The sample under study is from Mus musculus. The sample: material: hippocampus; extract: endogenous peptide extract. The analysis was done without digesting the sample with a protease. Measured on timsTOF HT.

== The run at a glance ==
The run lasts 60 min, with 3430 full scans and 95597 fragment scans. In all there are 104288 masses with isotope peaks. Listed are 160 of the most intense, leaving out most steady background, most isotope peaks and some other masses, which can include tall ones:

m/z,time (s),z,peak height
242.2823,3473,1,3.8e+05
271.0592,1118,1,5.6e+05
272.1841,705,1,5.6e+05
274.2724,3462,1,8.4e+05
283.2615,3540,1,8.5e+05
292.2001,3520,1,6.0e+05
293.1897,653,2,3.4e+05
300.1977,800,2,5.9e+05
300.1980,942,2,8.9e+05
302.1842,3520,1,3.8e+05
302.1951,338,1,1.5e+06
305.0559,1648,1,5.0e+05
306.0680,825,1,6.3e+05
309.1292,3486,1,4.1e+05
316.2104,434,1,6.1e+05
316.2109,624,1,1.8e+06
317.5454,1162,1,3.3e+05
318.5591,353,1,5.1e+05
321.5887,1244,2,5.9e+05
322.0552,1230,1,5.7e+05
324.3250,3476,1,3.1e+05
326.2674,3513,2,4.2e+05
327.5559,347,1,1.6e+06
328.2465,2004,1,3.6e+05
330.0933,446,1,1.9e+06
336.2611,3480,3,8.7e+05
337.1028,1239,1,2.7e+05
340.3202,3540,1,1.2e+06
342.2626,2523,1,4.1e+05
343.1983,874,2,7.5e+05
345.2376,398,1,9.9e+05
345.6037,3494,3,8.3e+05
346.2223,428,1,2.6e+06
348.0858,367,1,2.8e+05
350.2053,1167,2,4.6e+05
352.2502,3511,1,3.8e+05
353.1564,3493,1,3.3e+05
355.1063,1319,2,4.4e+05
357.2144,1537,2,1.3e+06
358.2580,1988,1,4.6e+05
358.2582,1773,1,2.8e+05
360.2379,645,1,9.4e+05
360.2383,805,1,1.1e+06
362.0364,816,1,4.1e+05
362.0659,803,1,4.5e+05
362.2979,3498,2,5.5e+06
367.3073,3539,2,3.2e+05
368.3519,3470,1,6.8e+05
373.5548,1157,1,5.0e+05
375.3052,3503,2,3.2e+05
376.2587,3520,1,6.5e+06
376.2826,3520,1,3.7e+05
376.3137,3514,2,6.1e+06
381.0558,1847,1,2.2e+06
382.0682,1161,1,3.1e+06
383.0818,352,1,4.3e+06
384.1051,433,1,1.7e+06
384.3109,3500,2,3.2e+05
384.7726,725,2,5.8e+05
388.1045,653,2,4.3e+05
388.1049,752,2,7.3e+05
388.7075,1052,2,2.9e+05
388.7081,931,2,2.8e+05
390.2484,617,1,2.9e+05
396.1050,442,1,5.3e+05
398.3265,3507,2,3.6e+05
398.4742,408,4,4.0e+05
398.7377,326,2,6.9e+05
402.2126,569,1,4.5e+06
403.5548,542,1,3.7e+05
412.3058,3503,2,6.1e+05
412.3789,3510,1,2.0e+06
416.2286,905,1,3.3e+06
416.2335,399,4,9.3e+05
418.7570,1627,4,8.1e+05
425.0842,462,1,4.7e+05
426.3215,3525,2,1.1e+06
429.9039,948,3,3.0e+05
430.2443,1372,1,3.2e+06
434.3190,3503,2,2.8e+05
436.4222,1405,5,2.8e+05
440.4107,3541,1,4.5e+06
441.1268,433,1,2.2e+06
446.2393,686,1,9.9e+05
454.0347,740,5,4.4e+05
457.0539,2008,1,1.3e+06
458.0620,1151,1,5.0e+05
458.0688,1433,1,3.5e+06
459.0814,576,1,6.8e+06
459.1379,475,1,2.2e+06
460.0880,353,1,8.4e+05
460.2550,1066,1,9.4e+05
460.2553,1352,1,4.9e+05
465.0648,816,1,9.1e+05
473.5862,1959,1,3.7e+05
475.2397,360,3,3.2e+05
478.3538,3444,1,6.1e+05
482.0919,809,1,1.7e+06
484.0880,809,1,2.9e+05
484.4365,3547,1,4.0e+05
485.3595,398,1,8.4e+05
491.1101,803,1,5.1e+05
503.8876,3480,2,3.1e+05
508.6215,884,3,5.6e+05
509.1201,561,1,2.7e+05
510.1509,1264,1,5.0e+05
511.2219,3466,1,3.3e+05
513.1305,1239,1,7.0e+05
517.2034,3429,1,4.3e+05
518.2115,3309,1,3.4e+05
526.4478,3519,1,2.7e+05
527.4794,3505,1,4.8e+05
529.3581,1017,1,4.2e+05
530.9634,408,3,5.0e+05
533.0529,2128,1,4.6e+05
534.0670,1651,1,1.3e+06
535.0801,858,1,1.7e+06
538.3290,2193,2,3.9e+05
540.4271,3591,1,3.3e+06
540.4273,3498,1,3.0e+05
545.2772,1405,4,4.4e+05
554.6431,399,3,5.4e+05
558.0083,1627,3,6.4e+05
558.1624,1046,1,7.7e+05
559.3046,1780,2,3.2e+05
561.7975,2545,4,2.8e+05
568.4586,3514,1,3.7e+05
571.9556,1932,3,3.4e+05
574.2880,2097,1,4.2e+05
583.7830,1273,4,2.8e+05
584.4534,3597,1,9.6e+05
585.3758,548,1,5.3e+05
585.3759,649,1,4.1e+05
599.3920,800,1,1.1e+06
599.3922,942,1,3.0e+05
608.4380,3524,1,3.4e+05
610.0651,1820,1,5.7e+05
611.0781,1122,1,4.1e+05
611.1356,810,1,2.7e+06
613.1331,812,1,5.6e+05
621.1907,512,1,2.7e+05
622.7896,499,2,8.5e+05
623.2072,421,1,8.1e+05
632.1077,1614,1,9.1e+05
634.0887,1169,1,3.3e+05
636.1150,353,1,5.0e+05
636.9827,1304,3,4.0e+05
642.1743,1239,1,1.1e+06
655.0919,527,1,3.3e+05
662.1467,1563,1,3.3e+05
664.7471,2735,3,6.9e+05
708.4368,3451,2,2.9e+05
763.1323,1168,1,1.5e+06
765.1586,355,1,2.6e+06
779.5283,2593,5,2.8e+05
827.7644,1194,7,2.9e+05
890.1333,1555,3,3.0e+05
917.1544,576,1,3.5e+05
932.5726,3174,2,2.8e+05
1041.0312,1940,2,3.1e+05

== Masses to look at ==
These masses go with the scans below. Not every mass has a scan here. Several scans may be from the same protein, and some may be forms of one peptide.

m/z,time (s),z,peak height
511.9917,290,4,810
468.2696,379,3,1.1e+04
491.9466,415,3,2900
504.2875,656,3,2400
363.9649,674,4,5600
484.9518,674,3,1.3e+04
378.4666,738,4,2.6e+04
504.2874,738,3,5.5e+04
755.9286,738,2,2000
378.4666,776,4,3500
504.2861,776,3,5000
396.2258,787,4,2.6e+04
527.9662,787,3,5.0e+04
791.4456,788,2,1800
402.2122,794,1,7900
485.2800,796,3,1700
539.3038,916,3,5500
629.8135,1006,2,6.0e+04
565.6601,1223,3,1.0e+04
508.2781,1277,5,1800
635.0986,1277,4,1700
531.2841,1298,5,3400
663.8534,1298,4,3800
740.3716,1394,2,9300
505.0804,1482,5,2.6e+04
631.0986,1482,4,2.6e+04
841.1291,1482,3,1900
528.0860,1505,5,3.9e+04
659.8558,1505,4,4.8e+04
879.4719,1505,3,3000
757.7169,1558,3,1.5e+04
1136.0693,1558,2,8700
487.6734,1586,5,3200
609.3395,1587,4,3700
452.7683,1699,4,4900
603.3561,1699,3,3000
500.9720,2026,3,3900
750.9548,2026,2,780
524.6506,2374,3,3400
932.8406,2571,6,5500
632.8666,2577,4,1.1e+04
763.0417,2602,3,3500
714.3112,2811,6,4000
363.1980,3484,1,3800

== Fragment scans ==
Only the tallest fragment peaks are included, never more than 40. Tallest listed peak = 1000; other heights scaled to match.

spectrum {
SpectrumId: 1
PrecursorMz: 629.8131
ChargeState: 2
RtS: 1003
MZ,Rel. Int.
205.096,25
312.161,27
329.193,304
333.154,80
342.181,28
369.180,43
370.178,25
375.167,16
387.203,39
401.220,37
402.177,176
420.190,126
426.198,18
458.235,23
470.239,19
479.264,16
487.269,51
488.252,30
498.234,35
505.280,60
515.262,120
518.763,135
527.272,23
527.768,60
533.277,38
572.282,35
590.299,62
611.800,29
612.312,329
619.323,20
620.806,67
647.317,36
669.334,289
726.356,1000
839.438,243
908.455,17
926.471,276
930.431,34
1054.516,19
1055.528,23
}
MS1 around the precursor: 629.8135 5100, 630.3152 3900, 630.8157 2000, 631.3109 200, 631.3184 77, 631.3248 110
Possible identities:
  GFQSLGGPGEPGR (99%)
Peak annotations: b2 (205.096), y3-NH3 (312.161), y3 (329.193), b3 (333.154), b4-H2O (402.177), b4 (420.190), y4 (458.235), y5-NH3 (498.234), a5 (505.280), y5 (515.262), y11-H2O 2+ (518.763), y11 2+ (527.768), b5 (533.277), b6-H2O (572.282), b6 (590.299), y6 (612.312), a7 (619.323), parent-H2O 2+ (620.806), b7 (647.317), y7 (669.334), y8 (726.356), y9 (839.438), y10-H2O (908.455), y10 (926.471), b10 (930.431), y11 (1054.516), y11 isotope (1055.528)

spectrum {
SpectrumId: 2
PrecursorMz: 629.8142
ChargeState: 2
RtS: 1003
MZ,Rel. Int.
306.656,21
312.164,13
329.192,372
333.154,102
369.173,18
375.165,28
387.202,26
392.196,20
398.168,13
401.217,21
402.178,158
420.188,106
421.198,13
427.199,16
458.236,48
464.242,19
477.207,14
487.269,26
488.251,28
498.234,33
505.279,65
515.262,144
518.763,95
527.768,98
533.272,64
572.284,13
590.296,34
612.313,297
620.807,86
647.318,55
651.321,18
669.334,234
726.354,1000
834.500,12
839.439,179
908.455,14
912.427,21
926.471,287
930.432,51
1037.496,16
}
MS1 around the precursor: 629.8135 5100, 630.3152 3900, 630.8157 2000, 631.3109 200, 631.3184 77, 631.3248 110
The same precursor as scan 1 and at about the same time. Shared peaks include that scan's y4, y5, y6, y7, y8, y9, y10 and y11 2+.
Possible identities:
  GFQSLGGPGEPGR (99%)
Peak annotations: y6 2+ (306.656), y3-NH3 (312.164), y3 (329.192), b3 (333.154), a4 (392.196), b4-H2O (402.178), b4 (420.188), y4 (458.236), y5-NH3 (498.234), a5 (505.279), y5 (515.262), y11-H2O 2+ (518.763), y11 2+ (527.768), b5 (533.272), b6-H2O (572.284), b6 (590.296), y6 (612.313), parent-H2O 2+ (620.807), b7 (647.318), y7-H2O (651.321), y7 (669.334), y8 (726.354), y9 (839.439), y10-H2O (908.455), b10-H2O (912.427), y10 (926.471), b10 (930.432), y11-NH3 (1037.496)

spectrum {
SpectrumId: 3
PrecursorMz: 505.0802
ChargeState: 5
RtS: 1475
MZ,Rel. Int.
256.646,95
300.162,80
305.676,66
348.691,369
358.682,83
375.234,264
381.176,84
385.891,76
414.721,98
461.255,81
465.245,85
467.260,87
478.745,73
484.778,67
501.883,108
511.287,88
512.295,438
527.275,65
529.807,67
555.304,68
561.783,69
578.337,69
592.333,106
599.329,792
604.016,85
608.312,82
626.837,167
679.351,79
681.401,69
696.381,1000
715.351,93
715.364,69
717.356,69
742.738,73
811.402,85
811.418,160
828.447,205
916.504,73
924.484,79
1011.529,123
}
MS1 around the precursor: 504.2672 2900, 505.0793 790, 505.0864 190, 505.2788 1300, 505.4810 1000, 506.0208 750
Possible identities:
  KAPSGRMSVLKNLQSLDPSHRIS (90%)
Peak annotations: y4 2+ (256.646), y5 2+ (300.162), y6 2+ (348.691), y3 (375.234), b11 3+ (385.891), y4 (512.295), y10-NH3 2+ (561.783), b11 2+ (578.337), y5 (599.329), y11 2+ (626.837), y6-NH3 (679.351), y6 (696.381), y7 (811.402), y8 (924.484), y9 (1011.529)

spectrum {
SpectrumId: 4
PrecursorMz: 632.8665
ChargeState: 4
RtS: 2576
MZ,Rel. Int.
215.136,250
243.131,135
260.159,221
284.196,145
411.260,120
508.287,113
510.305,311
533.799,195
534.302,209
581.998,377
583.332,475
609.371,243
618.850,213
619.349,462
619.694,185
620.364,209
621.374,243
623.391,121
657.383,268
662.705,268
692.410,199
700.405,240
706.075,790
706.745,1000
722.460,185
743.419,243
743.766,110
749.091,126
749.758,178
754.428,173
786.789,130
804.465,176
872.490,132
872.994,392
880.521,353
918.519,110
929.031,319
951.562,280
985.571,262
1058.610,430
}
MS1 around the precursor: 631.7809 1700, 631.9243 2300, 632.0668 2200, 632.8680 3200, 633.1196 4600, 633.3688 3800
Possible identities:
  AVLEPALNVKGKEEVASALVHILQ (90%)
Peak annotations: y2-NH3 (243.131), y2 (260.159), b3 (284.196), y4 (510.305), y5 (609.371), int. PALNVK (623.391), y20 3+ (706.075), y6 (722.460), y21 3+ (749.091), y22 3+ (786.789), y8 (880.521), y9 (951.562), y20 2+ (1058.610)

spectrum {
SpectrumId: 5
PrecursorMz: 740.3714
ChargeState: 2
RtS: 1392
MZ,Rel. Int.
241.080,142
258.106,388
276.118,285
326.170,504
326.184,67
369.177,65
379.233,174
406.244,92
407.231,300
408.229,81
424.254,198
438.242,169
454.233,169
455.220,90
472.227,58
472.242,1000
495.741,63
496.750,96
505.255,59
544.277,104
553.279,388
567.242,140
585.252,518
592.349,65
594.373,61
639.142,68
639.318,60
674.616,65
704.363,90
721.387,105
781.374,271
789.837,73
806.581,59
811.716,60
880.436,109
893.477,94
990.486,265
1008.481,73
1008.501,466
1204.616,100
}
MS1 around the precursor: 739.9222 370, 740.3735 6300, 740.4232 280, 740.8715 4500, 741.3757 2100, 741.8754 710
Possible identities:
  QPVVPAEATDPVEQ (90%)
Peak annotations: y2-H2O (258.106), y2 (276.118), int. PVE (326.170), int. PAEA (369.177), b4-H2O (406.244), b4-NH3 (407.231), b4 (424.254), y4-H2O (454.233), y4-NH3 (455.220), y4 (472.242), int. PAEATD (585.252), b6 (592.349), b7-NH3 (704.363), b7 (721.387), b9 (893.477), b10-H2O (990.486), b10 (1008.501), b12 (1204.616)

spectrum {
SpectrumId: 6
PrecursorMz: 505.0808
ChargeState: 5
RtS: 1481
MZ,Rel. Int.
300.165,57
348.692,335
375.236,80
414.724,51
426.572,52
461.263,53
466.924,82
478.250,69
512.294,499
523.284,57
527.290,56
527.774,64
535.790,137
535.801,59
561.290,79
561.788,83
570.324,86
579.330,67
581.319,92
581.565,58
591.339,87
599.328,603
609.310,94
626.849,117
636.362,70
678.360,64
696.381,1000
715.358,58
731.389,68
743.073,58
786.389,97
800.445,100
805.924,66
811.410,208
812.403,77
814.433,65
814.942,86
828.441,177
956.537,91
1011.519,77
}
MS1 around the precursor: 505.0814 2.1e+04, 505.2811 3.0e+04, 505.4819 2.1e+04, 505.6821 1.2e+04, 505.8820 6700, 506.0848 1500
The same precursor as scan 3 and at about the same time. Recurring here: scan 3's y3, y4, y5, y5 2+, y6, y6 2+, y7 and y9.
Possible identities:
  KAPSGRMSVLKNLQSLDPSHRIS (90%)
Peak annotations: y5 2+ (300.165), y6 2+ (348.692), y3 (375.236), int. PSHR (478.250), y4 (512.294), y10-H2O 2+ (561.290), y10-NH3 2+ (561.788), b6-H2O (579.330), y5-H2O (581.319), int. PSHRI (591.339), y5 (599.328), b12-NH3 2+ (626.849), y6-H2O (678.360), y6 (696.381), y7 (811.410), y9 (1011.519)

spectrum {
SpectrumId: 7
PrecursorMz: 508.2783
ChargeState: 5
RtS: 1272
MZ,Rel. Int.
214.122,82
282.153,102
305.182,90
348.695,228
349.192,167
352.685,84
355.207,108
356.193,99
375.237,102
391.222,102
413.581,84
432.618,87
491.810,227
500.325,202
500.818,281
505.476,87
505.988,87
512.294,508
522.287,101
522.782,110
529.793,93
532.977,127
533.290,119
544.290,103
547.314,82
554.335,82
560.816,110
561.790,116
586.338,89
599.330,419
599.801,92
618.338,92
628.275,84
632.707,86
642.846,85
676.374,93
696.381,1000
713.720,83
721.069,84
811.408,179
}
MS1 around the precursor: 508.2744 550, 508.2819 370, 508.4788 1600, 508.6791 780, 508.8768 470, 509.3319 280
Against scan 6, this peptide measures about 15.99 Da heavier. The peaks in common include that scan's y3, y4, y5, y6, y6 2+ and y7.
Possible identities:
  KAPSGRM[+15.9949]SVLKNLQSLDPSHRIS (90%)
Peak annotations: y6 2+ (348.695), int. NLQ (356.193), y3 (375.237), b11 3+ (391.222), y4 (512.294), b10 2+ (522.287), y10-NH3 2+ (561.790), b11 2+ (586.338), y5 (599.330), y6 (696.381), y7 (811.408)

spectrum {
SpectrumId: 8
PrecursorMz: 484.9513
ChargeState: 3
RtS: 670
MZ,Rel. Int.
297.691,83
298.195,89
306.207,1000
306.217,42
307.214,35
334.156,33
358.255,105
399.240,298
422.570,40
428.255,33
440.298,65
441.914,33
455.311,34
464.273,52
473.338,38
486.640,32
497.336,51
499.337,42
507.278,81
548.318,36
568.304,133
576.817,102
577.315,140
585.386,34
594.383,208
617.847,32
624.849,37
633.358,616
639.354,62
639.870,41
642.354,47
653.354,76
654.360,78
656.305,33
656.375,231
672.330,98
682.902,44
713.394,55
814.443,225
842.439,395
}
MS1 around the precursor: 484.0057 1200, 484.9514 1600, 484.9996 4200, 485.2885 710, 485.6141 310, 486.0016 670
Possible identities:
  AVLRTDGEPRARL-[-0.9840] (90%)
Peak annotations: y5-NH3 2+ (297.691), y5 2+ (306.207), y3 (358.255), y7 2+ (399.240), b4 (440.298), y4-NH3 (497.336), y9 2+ (507.278), y10-NH3 2+ (576.817), y10-NH3 2+ isotope (577.315), y5-NH3 (594.383), y11-NH3 2+ (633.358), b6-NH3 (639.354), b12-NH3 2+ (653.354), b6 (656.375), b7 (713.394), a8 (814.443), b8 (842.439)

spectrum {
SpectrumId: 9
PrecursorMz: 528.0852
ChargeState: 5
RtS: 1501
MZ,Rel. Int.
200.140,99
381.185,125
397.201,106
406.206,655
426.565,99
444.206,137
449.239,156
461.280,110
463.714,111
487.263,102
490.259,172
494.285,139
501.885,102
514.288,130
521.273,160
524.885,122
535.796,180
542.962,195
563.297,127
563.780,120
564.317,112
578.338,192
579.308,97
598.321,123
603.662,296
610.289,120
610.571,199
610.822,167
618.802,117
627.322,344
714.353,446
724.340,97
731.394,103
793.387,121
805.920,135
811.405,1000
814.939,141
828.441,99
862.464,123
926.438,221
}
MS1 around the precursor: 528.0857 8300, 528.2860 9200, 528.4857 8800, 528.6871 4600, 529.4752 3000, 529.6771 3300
Against scan 6, this peptide measures about 115.02 Da heavier. Shifted by that mass, divided by the ion's charge: that scan's y3 to 490.259 (y4 here), y4 to 627.322 (y5 here), y5 to 714.353 (y6 here), y6 to 811.405 (y7 here), y6 2+ to 406.206 (y7 2+ here).
Possible identities:
  KAPSGRMSVLKNLQSLDPSHRISD (90%)
Peak annotations: b2 (200.140), y7-H2O 2+ (397.201), y7 2+ (406.206), int. QSLD (444.206), b9-NH3 2+ (449.239), y8 2+ (463.714), y4 (490.259), int. SHRI (494.285), b10 2+ (514.288), y10 2+ (563.780), b11 2+ (578.338), y5-NH3 (610.289), y11-H2O 2+ (618.802), y5 (627.322), y6 (714.353), y7-H2O (793.387), y7 (811.405), y8 (926.438)

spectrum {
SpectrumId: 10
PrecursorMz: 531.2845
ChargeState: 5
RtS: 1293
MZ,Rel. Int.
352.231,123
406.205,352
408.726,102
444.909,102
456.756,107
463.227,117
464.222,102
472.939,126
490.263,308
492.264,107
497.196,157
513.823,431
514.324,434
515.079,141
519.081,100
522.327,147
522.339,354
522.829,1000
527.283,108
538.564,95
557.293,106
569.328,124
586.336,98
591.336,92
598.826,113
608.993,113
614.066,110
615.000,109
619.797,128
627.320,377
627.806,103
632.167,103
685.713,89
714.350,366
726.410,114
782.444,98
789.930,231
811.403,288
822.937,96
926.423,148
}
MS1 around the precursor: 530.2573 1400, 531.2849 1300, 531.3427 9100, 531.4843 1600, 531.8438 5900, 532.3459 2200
Against scan 9, the neutral mass is about 16.00 Da heavier. The peaks in common include that scan's y4, y5, y6, y7, y7 2+ and y8. Moved by the same mass, divided by the ion's charge: scan 9's b11 2+ to 586.336.
Possible identities:
  KAPSGRM[+15.9949]SVLKNLQSLDPSHRISD (90%)
Peak annotations: y7 2+ (406.205), y4 (490.263), b11 2+ (586.336), int. PSHRI (591.336), y5 (627.320), y11 2+ (627.806), y6 (714.350), y7 (811.403), y8 (926.423)

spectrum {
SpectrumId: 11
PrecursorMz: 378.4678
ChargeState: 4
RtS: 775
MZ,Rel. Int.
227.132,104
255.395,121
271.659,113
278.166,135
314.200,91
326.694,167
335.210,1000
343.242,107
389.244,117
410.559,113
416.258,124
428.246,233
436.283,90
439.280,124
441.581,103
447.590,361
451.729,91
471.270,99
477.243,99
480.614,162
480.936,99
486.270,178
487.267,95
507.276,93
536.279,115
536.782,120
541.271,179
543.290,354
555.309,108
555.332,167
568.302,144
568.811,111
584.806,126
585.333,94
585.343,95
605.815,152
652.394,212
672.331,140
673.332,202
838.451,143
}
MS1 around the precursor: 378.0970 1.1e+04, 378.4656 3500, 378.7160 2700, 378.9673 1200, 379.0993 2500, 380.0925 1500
Relative to scan 8, this peptide measures about 58.01 Da heavier. Shifted by that mass, divided by the ion's charge: scan 8's y3 to 416.258 (y4 here), y5 2+ to 335.210 (y6 2+ here), y7 2+ to 428.246 (y8 2+ here), y9 2+ to 536.279 (y10 2+ here).
Possible identities:
  AVLRTDGEPRARLG (99%)
Peak annotations: y6-NH3 2+ (326.694), y6 2+ (335.210), y4 (416.258), y8 2+ (428.246), b12 3+ (441.581), y12 3+ (447.590), y9-NH3 2+ (477.243), y13 3+ (480.614), int. LRTD (486.270), y10 2+ (536.279), y10 2+ isotope (536.782), y5-NH3 (555.332), y11-NH3 2+ (605.815), y6-NH3 (652.394), y8-NH3 (838.451)

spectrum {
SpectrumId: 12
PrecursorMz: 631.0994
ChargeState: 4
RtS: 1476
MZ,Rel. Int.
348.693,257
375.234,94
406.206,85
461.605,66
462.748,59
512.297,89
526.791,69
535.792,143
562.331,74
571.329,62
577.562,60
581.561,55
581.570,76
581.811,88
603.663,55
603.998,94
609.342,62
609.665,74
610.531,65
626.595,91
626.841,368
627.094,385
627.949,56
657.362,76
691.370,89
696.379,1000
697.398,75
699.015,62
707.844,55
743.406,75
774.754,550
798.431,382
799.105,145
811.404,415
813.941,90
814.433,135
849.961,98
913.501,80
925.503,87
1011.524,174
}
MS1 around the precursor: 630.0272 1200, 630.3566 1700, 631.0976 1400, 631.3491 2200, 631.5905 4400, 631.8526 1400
The same neutral mass as scan 6, at another charge and at about the same time. Shared peaks include scan 6's y3, y4, y6, y6 2+, y7 and y9.
Possible identities:
  KAPSGRMSVLKNLQSLDPSHRIS (90%)
Peak annotations: y6 2+ (348.693), y3 (375.234), y7 2+ (406.206), b13 3+ (461.605), y8 2+ (462.748), y4 (512.297), b17 3+ (609.342), parent-H2O 4+ (626.595), y11 2+ (626.841), y6 (696.379), y21 3+ (774.754), y22 3+ (798.431), y7 (811.404), b17 2+ (913.501), y9 (1011.524)

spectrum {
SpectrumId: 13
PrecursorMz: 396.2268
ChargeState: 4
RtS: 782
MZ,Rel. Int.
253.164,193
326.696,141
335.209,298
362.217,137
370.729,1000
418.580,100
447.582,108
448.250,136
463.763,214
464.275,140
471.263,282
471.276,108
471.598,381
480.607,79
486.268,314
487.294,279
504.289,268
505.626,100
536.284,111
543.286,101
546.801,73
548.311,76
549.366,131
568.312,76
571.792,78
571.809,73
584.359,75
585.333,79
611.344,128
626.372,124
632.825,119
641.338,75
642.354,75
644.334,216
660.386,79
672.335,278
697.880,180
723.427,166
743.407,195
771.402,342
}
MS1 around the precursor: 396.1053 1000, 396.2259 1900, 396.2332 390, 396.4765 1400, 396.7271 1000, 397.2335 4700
Compared with scan 11, this peptide measures about 71.04 Da heavier. Shifted by that mass, divided by the ion's charge: scan 11's y4 to 487.294 (y5 here), y6 2+ to 370.729 (y7 2+ here), y8 2+ to 463.763 (y9 2+ here), y10 2+ to 571.792 (y11 2+ here), y12 3+ to 471.263 (y13 3+ here).
Possible identities:
  AVLRTDGEPRARLGA (90%)
Peak annotations: y7-NH3 2+ (362.217), y7 2+ (370.729), y9 2+ (463.763), y13 3+ (471.263), y13 3+ isotope (471.598), int. LRTD (486.268), y5 (487.294), y14 3+ (504.289), y11 2+ (571.792), y6-NH3 (626.372), y12-NH3 2+ (641.338), y13-NH3 2+ (697.880), y7-NH3 (723.427)

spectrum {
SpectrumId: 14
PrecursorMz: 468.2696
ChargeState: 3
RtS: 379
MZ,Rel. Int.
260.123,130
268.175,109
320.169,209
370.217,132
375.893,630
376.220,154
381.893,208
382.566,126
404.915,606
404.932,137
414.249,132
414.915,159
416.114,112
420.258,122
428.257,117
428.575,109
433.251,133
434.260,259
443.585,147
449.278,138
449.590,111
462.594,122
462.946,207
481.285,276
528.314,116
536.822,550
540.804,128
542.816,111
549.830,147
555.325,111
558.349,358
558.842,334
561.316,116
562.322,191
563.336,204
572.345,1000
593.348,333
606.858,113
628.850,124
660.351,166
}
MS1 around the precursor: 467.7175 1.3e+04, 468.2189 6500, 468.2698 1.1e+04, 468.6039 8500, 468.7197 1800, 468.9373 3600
Possible identities:
  RYIQQVRKAPSG (90%)
Peak annotations: y3 (260.123), b2 (320.169), b3 (433.251), parent-NH3 3+ (462.594), b8-NH3 2+ (528.314), b8 2+ (536.822), b4 (561.316), b9-H2O 2+ (563.336), b9 2+ (572.345)

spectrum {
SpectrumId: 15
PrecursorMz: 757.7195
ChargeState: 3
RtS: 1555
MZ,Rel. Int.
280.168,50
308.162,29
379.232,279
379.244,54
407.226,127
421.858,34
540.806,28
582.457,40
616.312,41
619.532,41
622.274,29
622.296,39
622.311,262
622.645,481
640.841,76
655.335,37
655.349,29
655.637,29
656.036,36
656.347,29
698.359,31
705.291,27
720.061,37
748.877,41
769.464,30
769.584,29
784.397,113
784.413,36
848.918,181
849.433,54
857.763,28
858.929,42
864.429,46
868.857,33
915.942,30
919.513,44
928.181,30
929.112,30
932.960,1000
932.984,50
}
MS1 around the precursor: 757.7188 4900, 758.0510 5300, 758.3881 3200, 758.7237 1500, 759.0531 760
Possible identities:
  [-17.0265]-QPVVPAEATDPVEQRAQEAPR (90%)
Peak annotations: a3 (280.168), b3 (308.162), a4 (379.232), b4 (407.226), y11 2+ (640.841), y18 3+ (655.335), y12 2+ (698.359), y13 2+ (748.877), y14 2+ (784.397), y15 2+ (848.918), y17 2+ (932.960)

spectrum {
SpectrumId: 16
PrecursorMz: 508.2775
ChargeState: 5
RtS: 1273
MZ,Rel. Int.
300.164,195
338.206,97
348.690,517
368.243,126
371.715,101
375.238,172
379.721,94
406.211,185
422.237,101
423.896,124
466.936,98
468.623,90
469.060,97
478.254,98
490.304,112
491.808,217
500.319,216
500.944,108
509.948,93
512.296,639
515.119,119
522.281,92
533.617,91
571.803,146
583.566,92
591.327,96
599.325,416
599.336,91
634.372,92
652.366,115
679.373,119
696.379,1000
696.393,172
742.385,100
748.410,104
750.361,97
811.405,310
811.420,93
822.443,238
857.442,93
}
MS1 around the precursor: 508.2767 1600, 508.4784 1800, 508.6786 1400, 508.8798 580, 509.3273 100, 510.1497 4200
The same precursor as scan 7 and at about the same time. Recurring here: scan 7's b10 2+, y3, y4, y5, y6, y6 2+ and y7.
Possible identities:
  KAPSGRM[+15.9949]SVLKNLQSLDPSHRIS (90%)
Peak annotations: y5 2+ (300.164), y6 2+ (348.690), y3 (375.238), y7 2+ (406.211), b13 3+ (466.936), int. PSHR (478.254), y4 (512.296), b10 2+ (522.281), y5 (599.325), y6 (696.379), y7 (811.405)

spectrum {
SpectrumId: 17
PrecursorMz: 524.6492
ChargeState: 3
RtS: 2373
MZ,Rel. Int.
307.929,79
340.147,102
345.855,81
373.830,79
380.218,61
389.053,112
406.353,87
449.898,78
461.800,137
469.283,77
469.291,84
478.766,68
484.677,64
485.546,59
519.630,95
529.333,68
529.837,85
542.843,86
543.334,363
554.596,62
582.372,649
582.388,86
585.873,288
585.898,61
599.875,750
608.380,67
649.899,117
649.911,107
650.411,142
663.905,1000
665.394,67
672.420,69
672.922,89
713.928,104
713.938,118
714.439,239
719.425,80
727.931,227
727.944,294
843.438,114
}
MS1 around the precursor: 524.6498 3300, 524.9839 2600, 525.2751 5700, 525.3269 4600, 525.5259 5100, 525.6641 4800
Possible identities:
  ARLGALLARYIQQV (99%)
Peak annotations: b9 2+ (461.800), b5 (469.291), b10 2+ (543.334), b6 (582.372), b11 2+ (599.875), b12 2+ (663.905), b13-NH3 2+ (719.425), b13 2+ (727.931)

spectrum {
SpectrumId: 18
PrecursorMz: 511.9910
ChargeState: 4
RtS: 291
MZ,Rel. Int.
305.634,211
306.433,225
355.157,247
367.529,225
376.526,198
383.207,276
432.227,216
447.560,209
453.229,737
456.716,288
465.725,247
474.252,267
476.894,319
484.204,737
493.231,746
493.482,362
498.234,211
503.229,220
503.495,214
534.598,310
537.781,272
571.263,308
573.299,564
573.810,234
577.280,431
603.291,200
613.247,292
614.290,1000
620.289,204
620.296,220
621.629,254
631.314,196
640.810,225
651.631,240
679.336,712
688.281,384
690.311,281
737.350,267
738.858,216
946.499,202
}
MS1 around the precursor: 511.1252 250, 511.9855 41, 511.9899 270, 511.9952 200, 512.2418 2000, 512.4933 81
Possible identities:
  GEEEKDPDAQKKEEERQ (99%)
Peak annotations: y3 (432.227), y11 3+ (453.229), y8 2+ (537.781), y9 2+ (573.299), y14 3+ (577.280), b11 2+ (614.290), y15 3+ (620.296), y11 2+ (679.336), b6 (688.281), y5 (690.311), y7 (946.499)

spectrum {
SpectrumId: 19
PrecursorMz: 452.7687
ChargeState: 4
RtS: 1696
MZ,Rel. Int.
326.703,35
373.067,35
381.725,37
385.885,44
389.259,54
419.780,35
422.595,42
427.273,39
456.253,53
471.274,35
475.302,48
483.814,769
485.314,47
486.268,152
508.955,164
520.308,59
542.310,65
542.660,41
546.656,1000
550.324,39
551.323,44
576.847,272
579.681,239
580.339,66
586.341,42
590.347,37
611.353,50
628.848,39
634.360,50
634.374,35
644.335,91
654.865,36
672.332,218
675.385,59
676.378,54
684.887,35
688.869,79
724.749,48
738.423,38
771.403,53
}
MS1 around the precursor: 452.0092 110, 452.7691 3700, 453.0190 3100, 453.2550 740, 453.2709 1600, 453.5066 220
Compared with scan 13, the neutral mass is about 226.17 Da heavier. Moved by the same mass, divided by the ion's charge: scan 13's y7 2+ to 483.814 (y9 2+ here), y9 2+ to 576.847 (y11 2+ here), y11 2+ to 684.887 (y13 2+ here), y13 3+ to 546.656 (y15 3+ here), y14 3+ to 579.681 (y16 3+ here).
Possible identities:
  AVLRTDGEPRARLGALL (90%)
Peak annotations: y9-NH3 2+ (475.302), y9 2+ (483.814), int. LRTD (486.268), y14 3+ (508.955), y15 3+ (546.656), y11 2+ (576.847), y16 3+ (579.681), y12 2+ (634.360), y13-NH3 2+ (676.378), y13 2+ (684.887)

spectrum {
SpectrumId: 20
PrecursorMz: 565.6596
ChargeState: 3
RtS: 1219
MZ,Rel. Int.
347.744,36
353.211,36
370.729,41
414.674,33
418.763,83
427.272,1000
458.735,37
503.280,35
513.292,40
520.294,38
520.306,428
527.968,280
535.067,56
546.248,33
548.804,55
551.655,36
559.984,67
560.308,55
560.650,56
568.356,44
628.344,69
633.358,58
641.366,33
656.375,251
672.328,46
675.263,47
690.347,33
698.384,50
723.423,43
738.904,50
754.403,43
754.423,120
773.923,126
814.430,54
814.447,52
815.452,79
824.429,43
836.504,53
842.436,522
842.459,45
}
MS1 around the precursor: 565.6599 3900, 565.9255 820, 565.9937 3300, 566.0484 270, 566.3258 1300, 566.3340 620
Against scan 13, the neutral mass is about 113.08 Da heavier. Shifted by that mass, divided by the ion's charge: that scan's y7 2+ to 427.272 (y8 2+ here), y9 2+ to 520.306 (y10 2+ here), y11 2+ to 628.344 (y12 2+ here).
Possible identities:
  AVLRTDGEPRARLGAL (60%)
Peak annotations: y8-NH3 2+ (418.763), y8 2+ (427.272), y10 2+ (520.306), parent-NH3 3+ (559.984), y12 2+ (628.344), b6 (656.375), y14-NH3 2+ (754.423), b15-NH3 2+ (773.923), a8 (814.447), b8-H2O (824.429), y8-NH3 (836.504), b8 (842.436)

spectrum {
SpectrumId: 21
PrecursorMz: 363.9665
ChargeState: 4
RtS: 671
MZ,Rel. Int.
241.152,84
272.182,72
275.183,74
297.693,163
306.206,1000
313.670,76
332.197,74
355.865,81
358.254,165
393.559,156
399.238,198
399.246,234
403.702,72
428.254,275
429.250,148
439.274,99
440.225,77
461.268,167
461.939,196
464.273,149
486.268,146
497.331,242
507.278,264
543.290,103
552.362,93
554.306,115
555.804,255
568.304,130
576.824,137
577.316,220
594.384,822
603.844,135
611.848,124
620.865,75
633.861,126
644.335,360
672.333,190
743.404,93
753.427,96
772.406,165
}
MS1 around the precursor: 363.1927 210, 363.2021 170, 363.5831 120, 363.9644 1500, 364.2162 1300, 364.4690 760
Same neutral mass as scan 8, at another charge and at about the same time. Shared peaks include scan 8's y3, y5 2+, y7 2+ and y9 2+.
Possible identities:
  AVLRTDGEPRARL-[-0.9840] (99%)
Peak annotations: y5-NH3 2+ (297.693), y5 2+ (306.206), y3 (358.254), y7 2+ (399.238), int. GEPR (440.225), y12 3+ (461.268), y4-NH3 (497.331), y9 2+ (507.278), y5-NH3 (594.384)

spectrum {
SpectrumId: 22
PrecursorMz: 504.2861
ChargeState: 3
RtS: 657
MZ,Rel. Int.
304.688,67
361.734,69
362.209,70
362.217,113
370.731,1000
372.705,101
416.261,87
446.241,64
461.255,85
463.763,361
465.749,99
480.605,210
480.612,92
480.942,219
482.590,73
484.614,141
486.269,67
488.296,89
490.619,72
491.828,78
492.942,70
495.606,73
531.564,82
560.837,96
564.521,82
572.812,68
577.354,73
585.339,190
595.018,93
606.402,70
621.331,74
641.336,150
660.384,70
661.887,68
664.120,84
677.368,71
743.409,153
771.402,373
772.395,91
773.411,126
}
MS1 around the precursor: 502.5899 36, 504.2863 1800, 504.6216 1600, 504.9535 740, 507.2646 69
Relative to scan 13, this peptide measures about 71.04 Da lighter. Shared peaks include that scan's y7 2+ and y9 2+. Shifted by that mass: scan 13's y5 to 416.261 (y4 here).
Possible identities:
  VLRTDGEPRARLGA (60%)
Peak annotations: y7-NH3 2+ (362.217), y7 2+ (370.731), y4 (416.261), y9 2+ (463.763), int. LRTD (486.269), b5 (585.339), y12-NH3 2+ (641.336), a7 (743.409), b7 (771.402)

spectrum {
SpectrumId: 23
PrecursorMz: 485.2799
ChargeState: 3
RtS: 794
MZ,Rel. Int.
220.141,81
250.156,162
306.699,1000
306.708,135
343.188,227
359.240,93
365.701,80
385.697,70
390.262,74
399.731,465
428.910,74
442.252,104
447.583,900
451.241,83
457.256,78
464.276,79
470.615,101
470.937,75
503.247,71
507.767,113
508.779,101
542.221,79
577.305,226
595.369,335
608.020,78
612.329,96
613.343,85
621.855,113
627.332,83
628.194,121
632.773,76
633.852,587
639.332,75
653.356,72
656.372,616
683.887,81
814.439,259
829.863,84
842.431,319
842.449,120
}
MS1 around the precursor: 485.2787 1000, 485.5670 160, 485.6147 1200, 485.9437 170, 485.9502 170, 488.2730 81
Against scan 21, the neutral mass is about 0.98 Da heavier. Moved by the same mass, divided by the ion's charge: that scan's y3 to 359.240, y5 2+ to 306.699, y7 2+ to 399.731, y9 2+ to 507.767.
Possible identities:
  AVLRTDGEPRARL (90%)
Peak annotations: y5 2+ (306.699), y3 (359.240), y7 2+ (399.731), y9 2+ (507.767), y10-NH3 2+ (577.305), y5-NH3 (595.369), y11-NH3 2+ (633.852), b12-NH3 2+ (653.356), b6 (656.372), a8 (814.439), b8 (842.431)

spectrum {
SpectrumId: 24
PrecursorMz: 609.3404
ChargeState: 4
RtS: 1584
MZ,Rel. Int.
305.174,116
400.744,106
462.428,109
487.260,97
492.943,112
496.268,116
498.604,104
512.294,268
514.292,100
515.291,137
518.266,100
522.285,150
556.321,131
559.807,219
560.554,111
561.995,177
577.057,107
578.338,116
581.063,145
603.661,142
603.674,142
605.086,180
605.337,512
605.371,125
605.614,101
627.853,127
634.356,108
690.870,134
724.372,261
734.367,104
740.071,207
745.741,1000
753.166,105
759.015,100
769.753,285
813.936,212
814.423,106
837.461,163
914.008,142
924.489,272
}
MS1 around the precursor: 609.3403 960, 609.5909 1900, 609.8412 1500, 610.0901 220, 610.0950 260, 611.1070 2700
Relative to scan 3, this peptide measures about 87.03 Da lighter. Recurring here: scan 3's b11 2+. Moved by the same mass, divided by the ion's charge: that scan's y5 to 512.294 (y4 here), y6 2+ to 305.174 (y5 2+ here), y7 to 724.372 (y6 here), y8 to 837.461 (y7 here), y9 to 924.489 (y8 here).
Possible identities:
  KAPSGRMSVLKNLQSLDPSHRI (90%)
Peak annotations: y5 2+ (305.174), y4 (512.294), b10 2+ (514.292), y9-NH3 2+ (518.266), b11 2+ (578.338), parent-NH3 4+ (605.086), y6 (724.372), y20 3+ (745.741), y7 (837.461), y8 (924.489)

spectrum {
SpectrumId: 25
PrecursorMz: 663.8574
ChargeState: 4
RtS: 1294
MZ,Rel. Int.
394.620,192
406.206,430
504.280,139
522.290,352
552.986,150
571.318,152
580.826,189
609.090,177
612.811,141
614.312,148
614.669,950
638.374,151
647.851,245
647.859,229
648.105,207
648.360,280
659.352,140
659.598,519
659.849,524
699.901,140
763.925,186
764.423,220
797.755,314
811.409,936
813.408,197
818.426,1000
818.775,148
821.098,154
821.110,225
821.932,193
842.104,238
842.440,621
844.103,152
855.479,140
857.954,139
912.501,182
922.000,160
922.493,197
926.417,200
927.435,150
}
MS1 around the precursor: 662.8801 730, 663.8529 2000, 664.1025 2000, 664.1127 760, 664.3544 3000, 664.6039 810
Against scan 9, this peptide measures about 16.01 Da heavier. The peaks in common include that scan's y7 and y7 2+. Shifted by that mass, divided by the ion's charge: that scan's b10 2+ to 522.290.
Possible identities:
  KAPSGRM[+15.9949]SVLKNLQSLDPSHRISD (90%)
Peak annotations: y7 2+ (406.206), b10 2+ (522.290), b17 3+ (614.669), parent-CH4SO 4+ (647.851), parent-CH4SO 4+ isotope (648.105), parent-CH4SO 4+ 2nd isotope (648.360), parent-H2O 4+ (659.352), parent-NH3 4+ (659.598), parent-NH3 4+ isotope (659.849), b13 2+ (699.901), b14 2+ (763.925), b14 2+ isotope (764.423), y7 (811.409), b8-H2O (813.408), y22 3+ (818.426), y23 3+ (842.104), y23 3+ isotope (842.440), b16-NH3 2+ (855.479), b17-H2O 2+ (912.501)

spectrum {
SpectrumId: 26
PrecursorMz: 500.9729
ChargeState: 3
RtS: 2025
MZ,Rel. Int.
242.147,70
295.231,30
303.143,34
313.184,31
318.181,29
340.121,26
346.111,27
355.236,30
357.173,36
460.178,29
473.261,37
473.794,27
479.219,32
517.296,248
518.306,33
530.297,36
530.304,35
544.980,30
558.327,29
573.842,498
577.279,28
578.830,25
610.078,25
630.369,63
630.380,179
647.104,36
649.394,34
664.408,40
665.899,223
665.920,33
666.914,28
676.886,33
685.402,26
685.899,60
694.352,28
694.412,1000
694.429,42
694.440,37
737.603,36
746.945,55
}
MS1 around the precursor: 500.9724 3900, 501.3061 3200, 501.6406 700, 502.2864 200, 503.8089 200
Possible identities:
  LGALLARYIQQVR (99%)
Peak annotations: b3 (242.147), b4 (355.236), y7-NH3 2+ (473.261), y8 2+ (517.296), y4 (530.304), y9 2+ (573.842), y10 2+ (630.380), y11 2+ (665.899), y12-NH3 2+ (685.899), y12 2+ (694.412)

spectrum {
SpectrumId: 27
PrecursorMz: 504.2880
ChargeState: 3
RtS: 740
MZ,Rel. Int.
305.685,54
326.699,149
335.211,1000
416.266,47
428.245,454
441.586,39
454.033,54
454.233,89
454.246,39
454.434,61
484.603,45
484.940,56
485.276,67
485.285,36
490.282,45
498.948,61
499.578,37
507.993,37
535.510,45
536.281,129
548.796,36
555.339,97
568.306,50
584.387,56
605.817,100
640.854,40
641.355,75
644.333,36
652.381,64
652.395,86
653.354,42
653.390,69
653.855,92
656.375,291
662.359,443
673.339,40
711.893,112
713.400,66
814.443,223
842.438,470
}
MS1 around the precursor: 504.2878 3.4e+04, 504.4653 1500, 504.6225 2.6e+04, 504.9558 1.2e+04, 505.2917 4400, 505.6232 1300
The same neutral mass as scan 11, in a different charge state. Recurring here: scan 11's y4, y6 2+, y8 2+ and y10 2+.
Possible identities:
  AVLRTDGEPRARLG (90%)
Peak annotations: y6-NH3 2+ (326.699), y6 2+ (335.211), y4 (416.266), y8 2+ (428.245), int. EPRA (454.246), y10 2+ (536.281), y5-NH3 (555.339), y11-NH3 2+ (605.817), y6-NH3 (652.395), b12-NH3 2+ (653.354), b6 (656.375), y12-NH3 2+ (662.359), y13-NH3 2+ (711.893), b7 (713.400), a8 (814.443), b8 (842.438)

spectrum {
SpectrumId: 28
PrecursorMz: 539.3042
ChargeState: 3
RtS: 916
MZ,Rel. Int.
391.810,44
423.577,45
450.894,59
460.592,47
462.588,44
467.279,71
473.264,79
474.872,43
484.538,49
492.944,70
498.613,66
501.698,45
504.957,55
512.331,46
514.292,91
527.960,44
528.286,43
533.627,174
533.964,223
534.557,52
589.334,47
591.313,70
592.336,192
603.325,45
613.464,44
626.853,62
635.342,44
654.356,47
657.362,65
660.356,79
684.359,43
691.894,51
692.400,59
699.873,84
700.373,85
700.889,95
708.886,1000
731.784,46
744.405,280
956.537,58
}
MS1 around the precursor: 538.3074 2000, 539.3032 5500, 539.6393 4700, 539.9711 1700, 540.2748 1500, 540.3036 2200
Possible identities:
  KAPSGRMSVLKNLQS (90%)
Peak annotations: b10 2+ (514.292), parent-NH3 3+ (533.627), parent-NH3 3+ isotope (533.964), y5 (589.334), b12-NH3 2+ (626.853), y12 2+ (660.356), b13 2+ (691.894), b13 2+ isotope (692.400), y13-H2O 2+ (699.873), y13-NH3 2+ (700.373), y13 2+ (708.886), y14 2+ (744.405)

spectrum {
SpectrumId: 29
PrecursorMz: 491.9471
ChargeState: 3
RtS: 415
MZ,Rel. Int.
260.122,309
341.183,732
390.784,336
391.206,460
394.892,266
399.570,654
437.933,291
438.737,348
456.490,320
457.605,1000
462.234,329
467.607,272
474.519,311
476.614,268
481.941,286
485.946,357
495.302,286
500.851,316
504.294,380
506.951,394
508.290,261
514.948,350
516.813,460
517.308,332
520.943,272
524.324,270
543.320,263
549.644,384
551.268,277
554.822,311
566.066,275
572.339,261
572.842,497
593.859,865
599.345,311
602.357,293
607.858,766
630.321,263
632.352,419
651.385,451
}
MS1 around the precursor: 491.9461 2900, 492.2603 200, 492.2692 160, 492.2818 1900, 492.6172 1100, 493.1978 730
Compared with scan 14, this peptide measures about 71.03 Da heavier. The peaks in common include that scan's y3. Shifted by that mass, divided by the ion's charge: scan 14's b2 to 391.206 (b3 here), b3 to 504.294 (b4 here), b4 to 632.352 (b5 here), b8 2+ to 572.339 (b9 2+ here), b9 2+ to 607.858 (b10 2+ here).
Possible identities:
  ARYIQQVRKAPSG (99%)
Peak annotations: y3 (260.122), b3 (391.206), parent-H2O 3+ (485.946), b4 (504.294), b8 2+ (508.290), b9 2+ (572.339), b10-NH3 2+ (599.345), b10 2+ (607.858), b5 (632.352)

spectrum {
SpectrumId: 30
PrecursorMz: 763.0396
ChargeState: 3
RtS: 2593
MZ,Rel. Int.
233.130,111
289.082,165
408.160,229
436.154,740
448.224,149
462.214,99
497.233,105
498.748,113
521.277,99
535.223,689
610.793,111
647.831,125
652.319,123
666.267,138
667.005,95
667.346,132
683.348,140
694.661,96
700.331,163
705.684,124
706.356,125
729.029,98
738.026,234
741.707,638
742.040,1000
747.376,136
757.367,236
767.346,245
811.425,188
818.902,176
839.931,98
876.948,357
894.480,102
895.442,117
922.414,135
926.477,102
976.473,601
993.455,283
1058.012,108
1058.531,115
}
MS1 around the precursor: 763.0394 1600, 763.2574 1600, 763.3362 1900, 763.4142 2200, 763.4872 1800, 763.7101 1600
Possible identities:
  [+42.0106]-MDFVMKQALGGATKDMGKM[+15.9949]LG (90%)
  [+42.0106]-MDFVMKQALGGATKDM[+15.9949]GKMLG (5%)
The fragments leave the site open.
Peak annotations (top candidate): b2 (289.082), a3 (408.160), b3 (436.154), y8 2+ (448.224), b8 2+ (497.233), y9 2+ (498.748), y5 (521.277), b4 (535.223), b11 2+ (610.793), y13 2+ (647.831), y6 (652.319), b5 (666.267), y14 2+ (683.348), parent-CH4SO 3+ (741.707), parent-CH4SO 3+ isotope (742.040), y15 2+ (747.376), parent-NH3 3+ (757.367), y7 (767.346), y16 2+ (811.425), y17 2+ (876.948), y18-CH4SO 2+ (894.480), y8 (895.442), b7 (922.414), y18 2+ (926.477), b18 2+ (976.473), b8 (993.455)

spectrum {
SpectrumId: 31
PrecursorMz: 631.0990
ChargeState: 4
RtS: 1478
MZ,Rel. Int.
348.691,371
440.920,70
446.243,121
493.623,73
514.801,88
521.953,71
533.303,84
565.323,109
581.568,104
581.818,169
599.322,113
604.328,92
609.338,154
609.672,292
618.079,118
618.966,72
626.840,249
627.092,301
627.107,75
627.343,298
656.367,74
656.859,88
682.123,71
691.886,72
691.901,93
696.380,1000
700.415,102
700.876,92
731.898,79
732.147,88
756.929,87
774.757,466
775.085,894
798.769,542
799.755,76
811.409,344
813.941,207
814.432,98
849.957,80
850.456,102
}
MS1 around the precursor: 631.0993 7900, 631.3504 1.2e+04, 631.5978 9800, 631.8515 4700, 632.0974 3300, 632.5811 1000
Same neutral mass as scan 6, at another charge and at about the same time. The peaks in common include that scan's y5, y6, y6 2+ and y7.
Possible identities:
  KAPSGRMSVLKNLQSLDPSHRIS (90%)
Peak annotations: y6 2+ (348.691), b15 3+ (533.303), y5 (599.322), b17 3+ (609.338), b17 3+ isotope (609.672), y11 2+ (626.840), y11 2+ isotope (627.343), b13 2+ (691.901), y6 (696.380), y21 3+ (774.757), y21 3+ isotope (775.085), y7 (811.409)

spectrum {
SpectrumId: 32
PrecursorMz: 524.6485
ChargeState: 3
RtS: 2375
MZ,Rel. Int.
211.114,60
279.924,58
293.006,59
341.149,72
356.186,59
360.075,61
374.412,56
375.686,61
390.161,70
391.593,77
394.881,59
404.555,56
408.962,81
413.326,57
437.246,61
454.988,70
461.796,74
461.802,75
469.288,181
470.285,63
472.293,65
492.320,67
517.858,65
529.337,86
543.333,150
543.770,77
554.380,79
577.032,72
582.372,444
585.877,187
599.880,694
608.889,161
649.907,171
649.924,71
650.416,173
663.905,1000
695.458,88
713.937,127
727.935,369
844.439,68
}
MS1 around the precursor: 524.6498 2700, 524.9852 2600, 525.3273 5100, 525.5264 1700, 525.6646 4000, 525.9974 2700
Same precursor as scan 17 and at about the same time. Shared peaks include that scan's b5, b6, b9 2+, b10 2+, b11 2+, b12 2+ and b13 2+.
Possible identities:
  ARLGALLARYIQQV (99%)
Peak annotations: b9 2+ (461.802), b5 (469.288), b10 2+ (543.333), a6 (554.380), b6 (582.372), b11 2+ (599.880), b12 2+ (663.905), b7 (695.458), b13 2+ (727.935)

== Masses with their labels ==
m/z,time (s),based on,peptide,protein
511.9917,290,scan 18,GEEEKDPDAQKKEEERQ,Cplx2
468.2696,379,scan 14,RYIQQVRKAPSG,Cck
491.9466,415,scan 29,ARYIQQVRKAPSG,Cck
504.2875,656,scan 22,VLRTDGEPRARLGA (uncertain),"Cck, if the peptide is right"
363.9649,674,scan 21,AVLRTDGEPRARL-[-0.9840],Cck
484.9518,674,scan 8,AVLRTDGEPRARL-[-0.9840],Cck
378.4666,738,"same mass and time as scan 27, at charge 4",AVLRTDGEPRARLG,Cck
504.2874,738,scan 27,AVLRTDGEPRARLG,Cck
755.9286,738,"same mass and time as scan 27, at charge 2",AVLRTDGEPRARLG,Cck
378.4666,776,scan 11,AVLRTDGEPRARLG,Cck
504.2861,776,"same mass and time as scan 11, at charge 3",AVLRTDGEPRARLG,Cck
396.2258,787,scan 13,AVLRTDGEPRARLGA,Cck
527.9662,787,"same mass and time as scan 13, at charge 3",AVLRTDGEPRARLGA,Cck
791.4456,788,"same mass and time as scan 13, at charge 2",AVLRTDGEPRARLGA,Cck
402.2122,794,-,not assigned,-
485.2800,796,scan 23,AVLRTDGEPRARL,Cck
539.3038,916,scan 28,KAPSGRMSVLKNLQS,Cck
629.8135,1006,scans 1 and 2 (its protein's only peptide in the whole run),GFQSLGGPGEPGR,Ankrd34a (rests on one peptide)
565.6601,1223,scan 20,AVLRTDGEPRARLGAL (uncertain),"Cck, if the peptide is right"
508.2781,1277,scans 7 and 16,KAPSGRM[+15.9949]SVLKNLQSLDPSHRIS,Cck
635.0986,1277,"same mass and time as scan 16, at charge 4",KAPSGRM[+15.9949]SVLKNLQSLDPSHRIS,Cck
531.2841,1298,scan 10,KAPSGRM[+15.9949]SVLKNLQSLDPSHRISD,Cck
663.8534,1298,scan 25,KAPSGRM[+15.9949]SVLKNLQSLDPSHRISD,Cck
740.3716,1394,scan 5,QPVVPAEATDPVEQ,Cck
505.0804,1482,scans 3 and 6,KAPSGRMSVLKNLQSLDPSHRIS,Cck
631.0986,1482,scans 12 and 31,KAPSGRMSVLKNLQSLDPSHRIS,Cck
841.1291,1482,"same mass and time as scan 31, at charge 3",KAPSGRMSVLKNLQSLDPSHRIS,Cck
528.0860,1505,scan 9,KAPSGRMSVLKNLQSLDPSHRISD,Cck
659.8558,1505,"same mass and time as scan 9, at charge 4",KAPSGRMSVLKNLQSLDPSHRISD,Cck
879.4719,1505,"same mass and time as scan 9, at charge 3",KAPSGRMSVLKNLQSLDPSHRISD,Cck
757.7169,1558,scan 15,[-17.0265]-QPVVPAEATDPVEQRAQEAPR,Cck
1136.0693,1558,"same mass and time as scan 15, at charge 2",[-17.0265]-QPVVPAEATDPVEQRAQEAPR,Cck
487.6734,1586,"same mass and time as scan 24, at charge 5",KAPSGRMSVLKNLQSLDPSHRI,Cck
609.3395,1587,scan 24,KAPSGRMSVLKNLQSLDPSHRI,Cck
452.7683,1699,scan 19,AVLRTDGEPRARLGALL,Cck
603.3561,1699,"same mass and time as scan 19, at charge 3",AVLRTDGEPRARLGALL,Cck
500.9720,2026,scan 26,LGALLARYIQQVR,Cck
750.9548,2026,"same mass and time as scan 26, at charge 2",LGALLARYIQQVR,Cck
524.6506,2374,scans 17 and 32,ARLGALLARYIQQV,Cck
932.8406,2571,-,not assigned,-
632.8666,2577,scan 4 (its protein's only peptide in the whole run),AVLEPALNVKGKEEVASALVHILQ,Syngap1 (rests on one peptide)
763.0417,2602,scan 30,[+42.0106]-MDFVMKQALGGATKDMGKM[+15.9949]LG (site uncertain),Cplx2
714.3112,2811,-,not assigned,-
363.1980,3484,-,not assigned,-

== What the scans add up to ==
- Scans 3, 5, 6, 7, 8, 9, 10, 11, 12, 13, 14, 15, 16, 17, 19, 21, 23, 24, 25, 26, 27, 28, 29, 31 and 32: 14 peptides of Cholecystokinin (Cck, P09240). These scans cover residues 21-41 and 46-94 of its 115 residues. Scans 20 and 22 may belong here too.
- Scans 18 and 30: 2 peptides of Complexin-2 (Cplx2, P84086). These scans cover residues 1-38 of its 134 residues.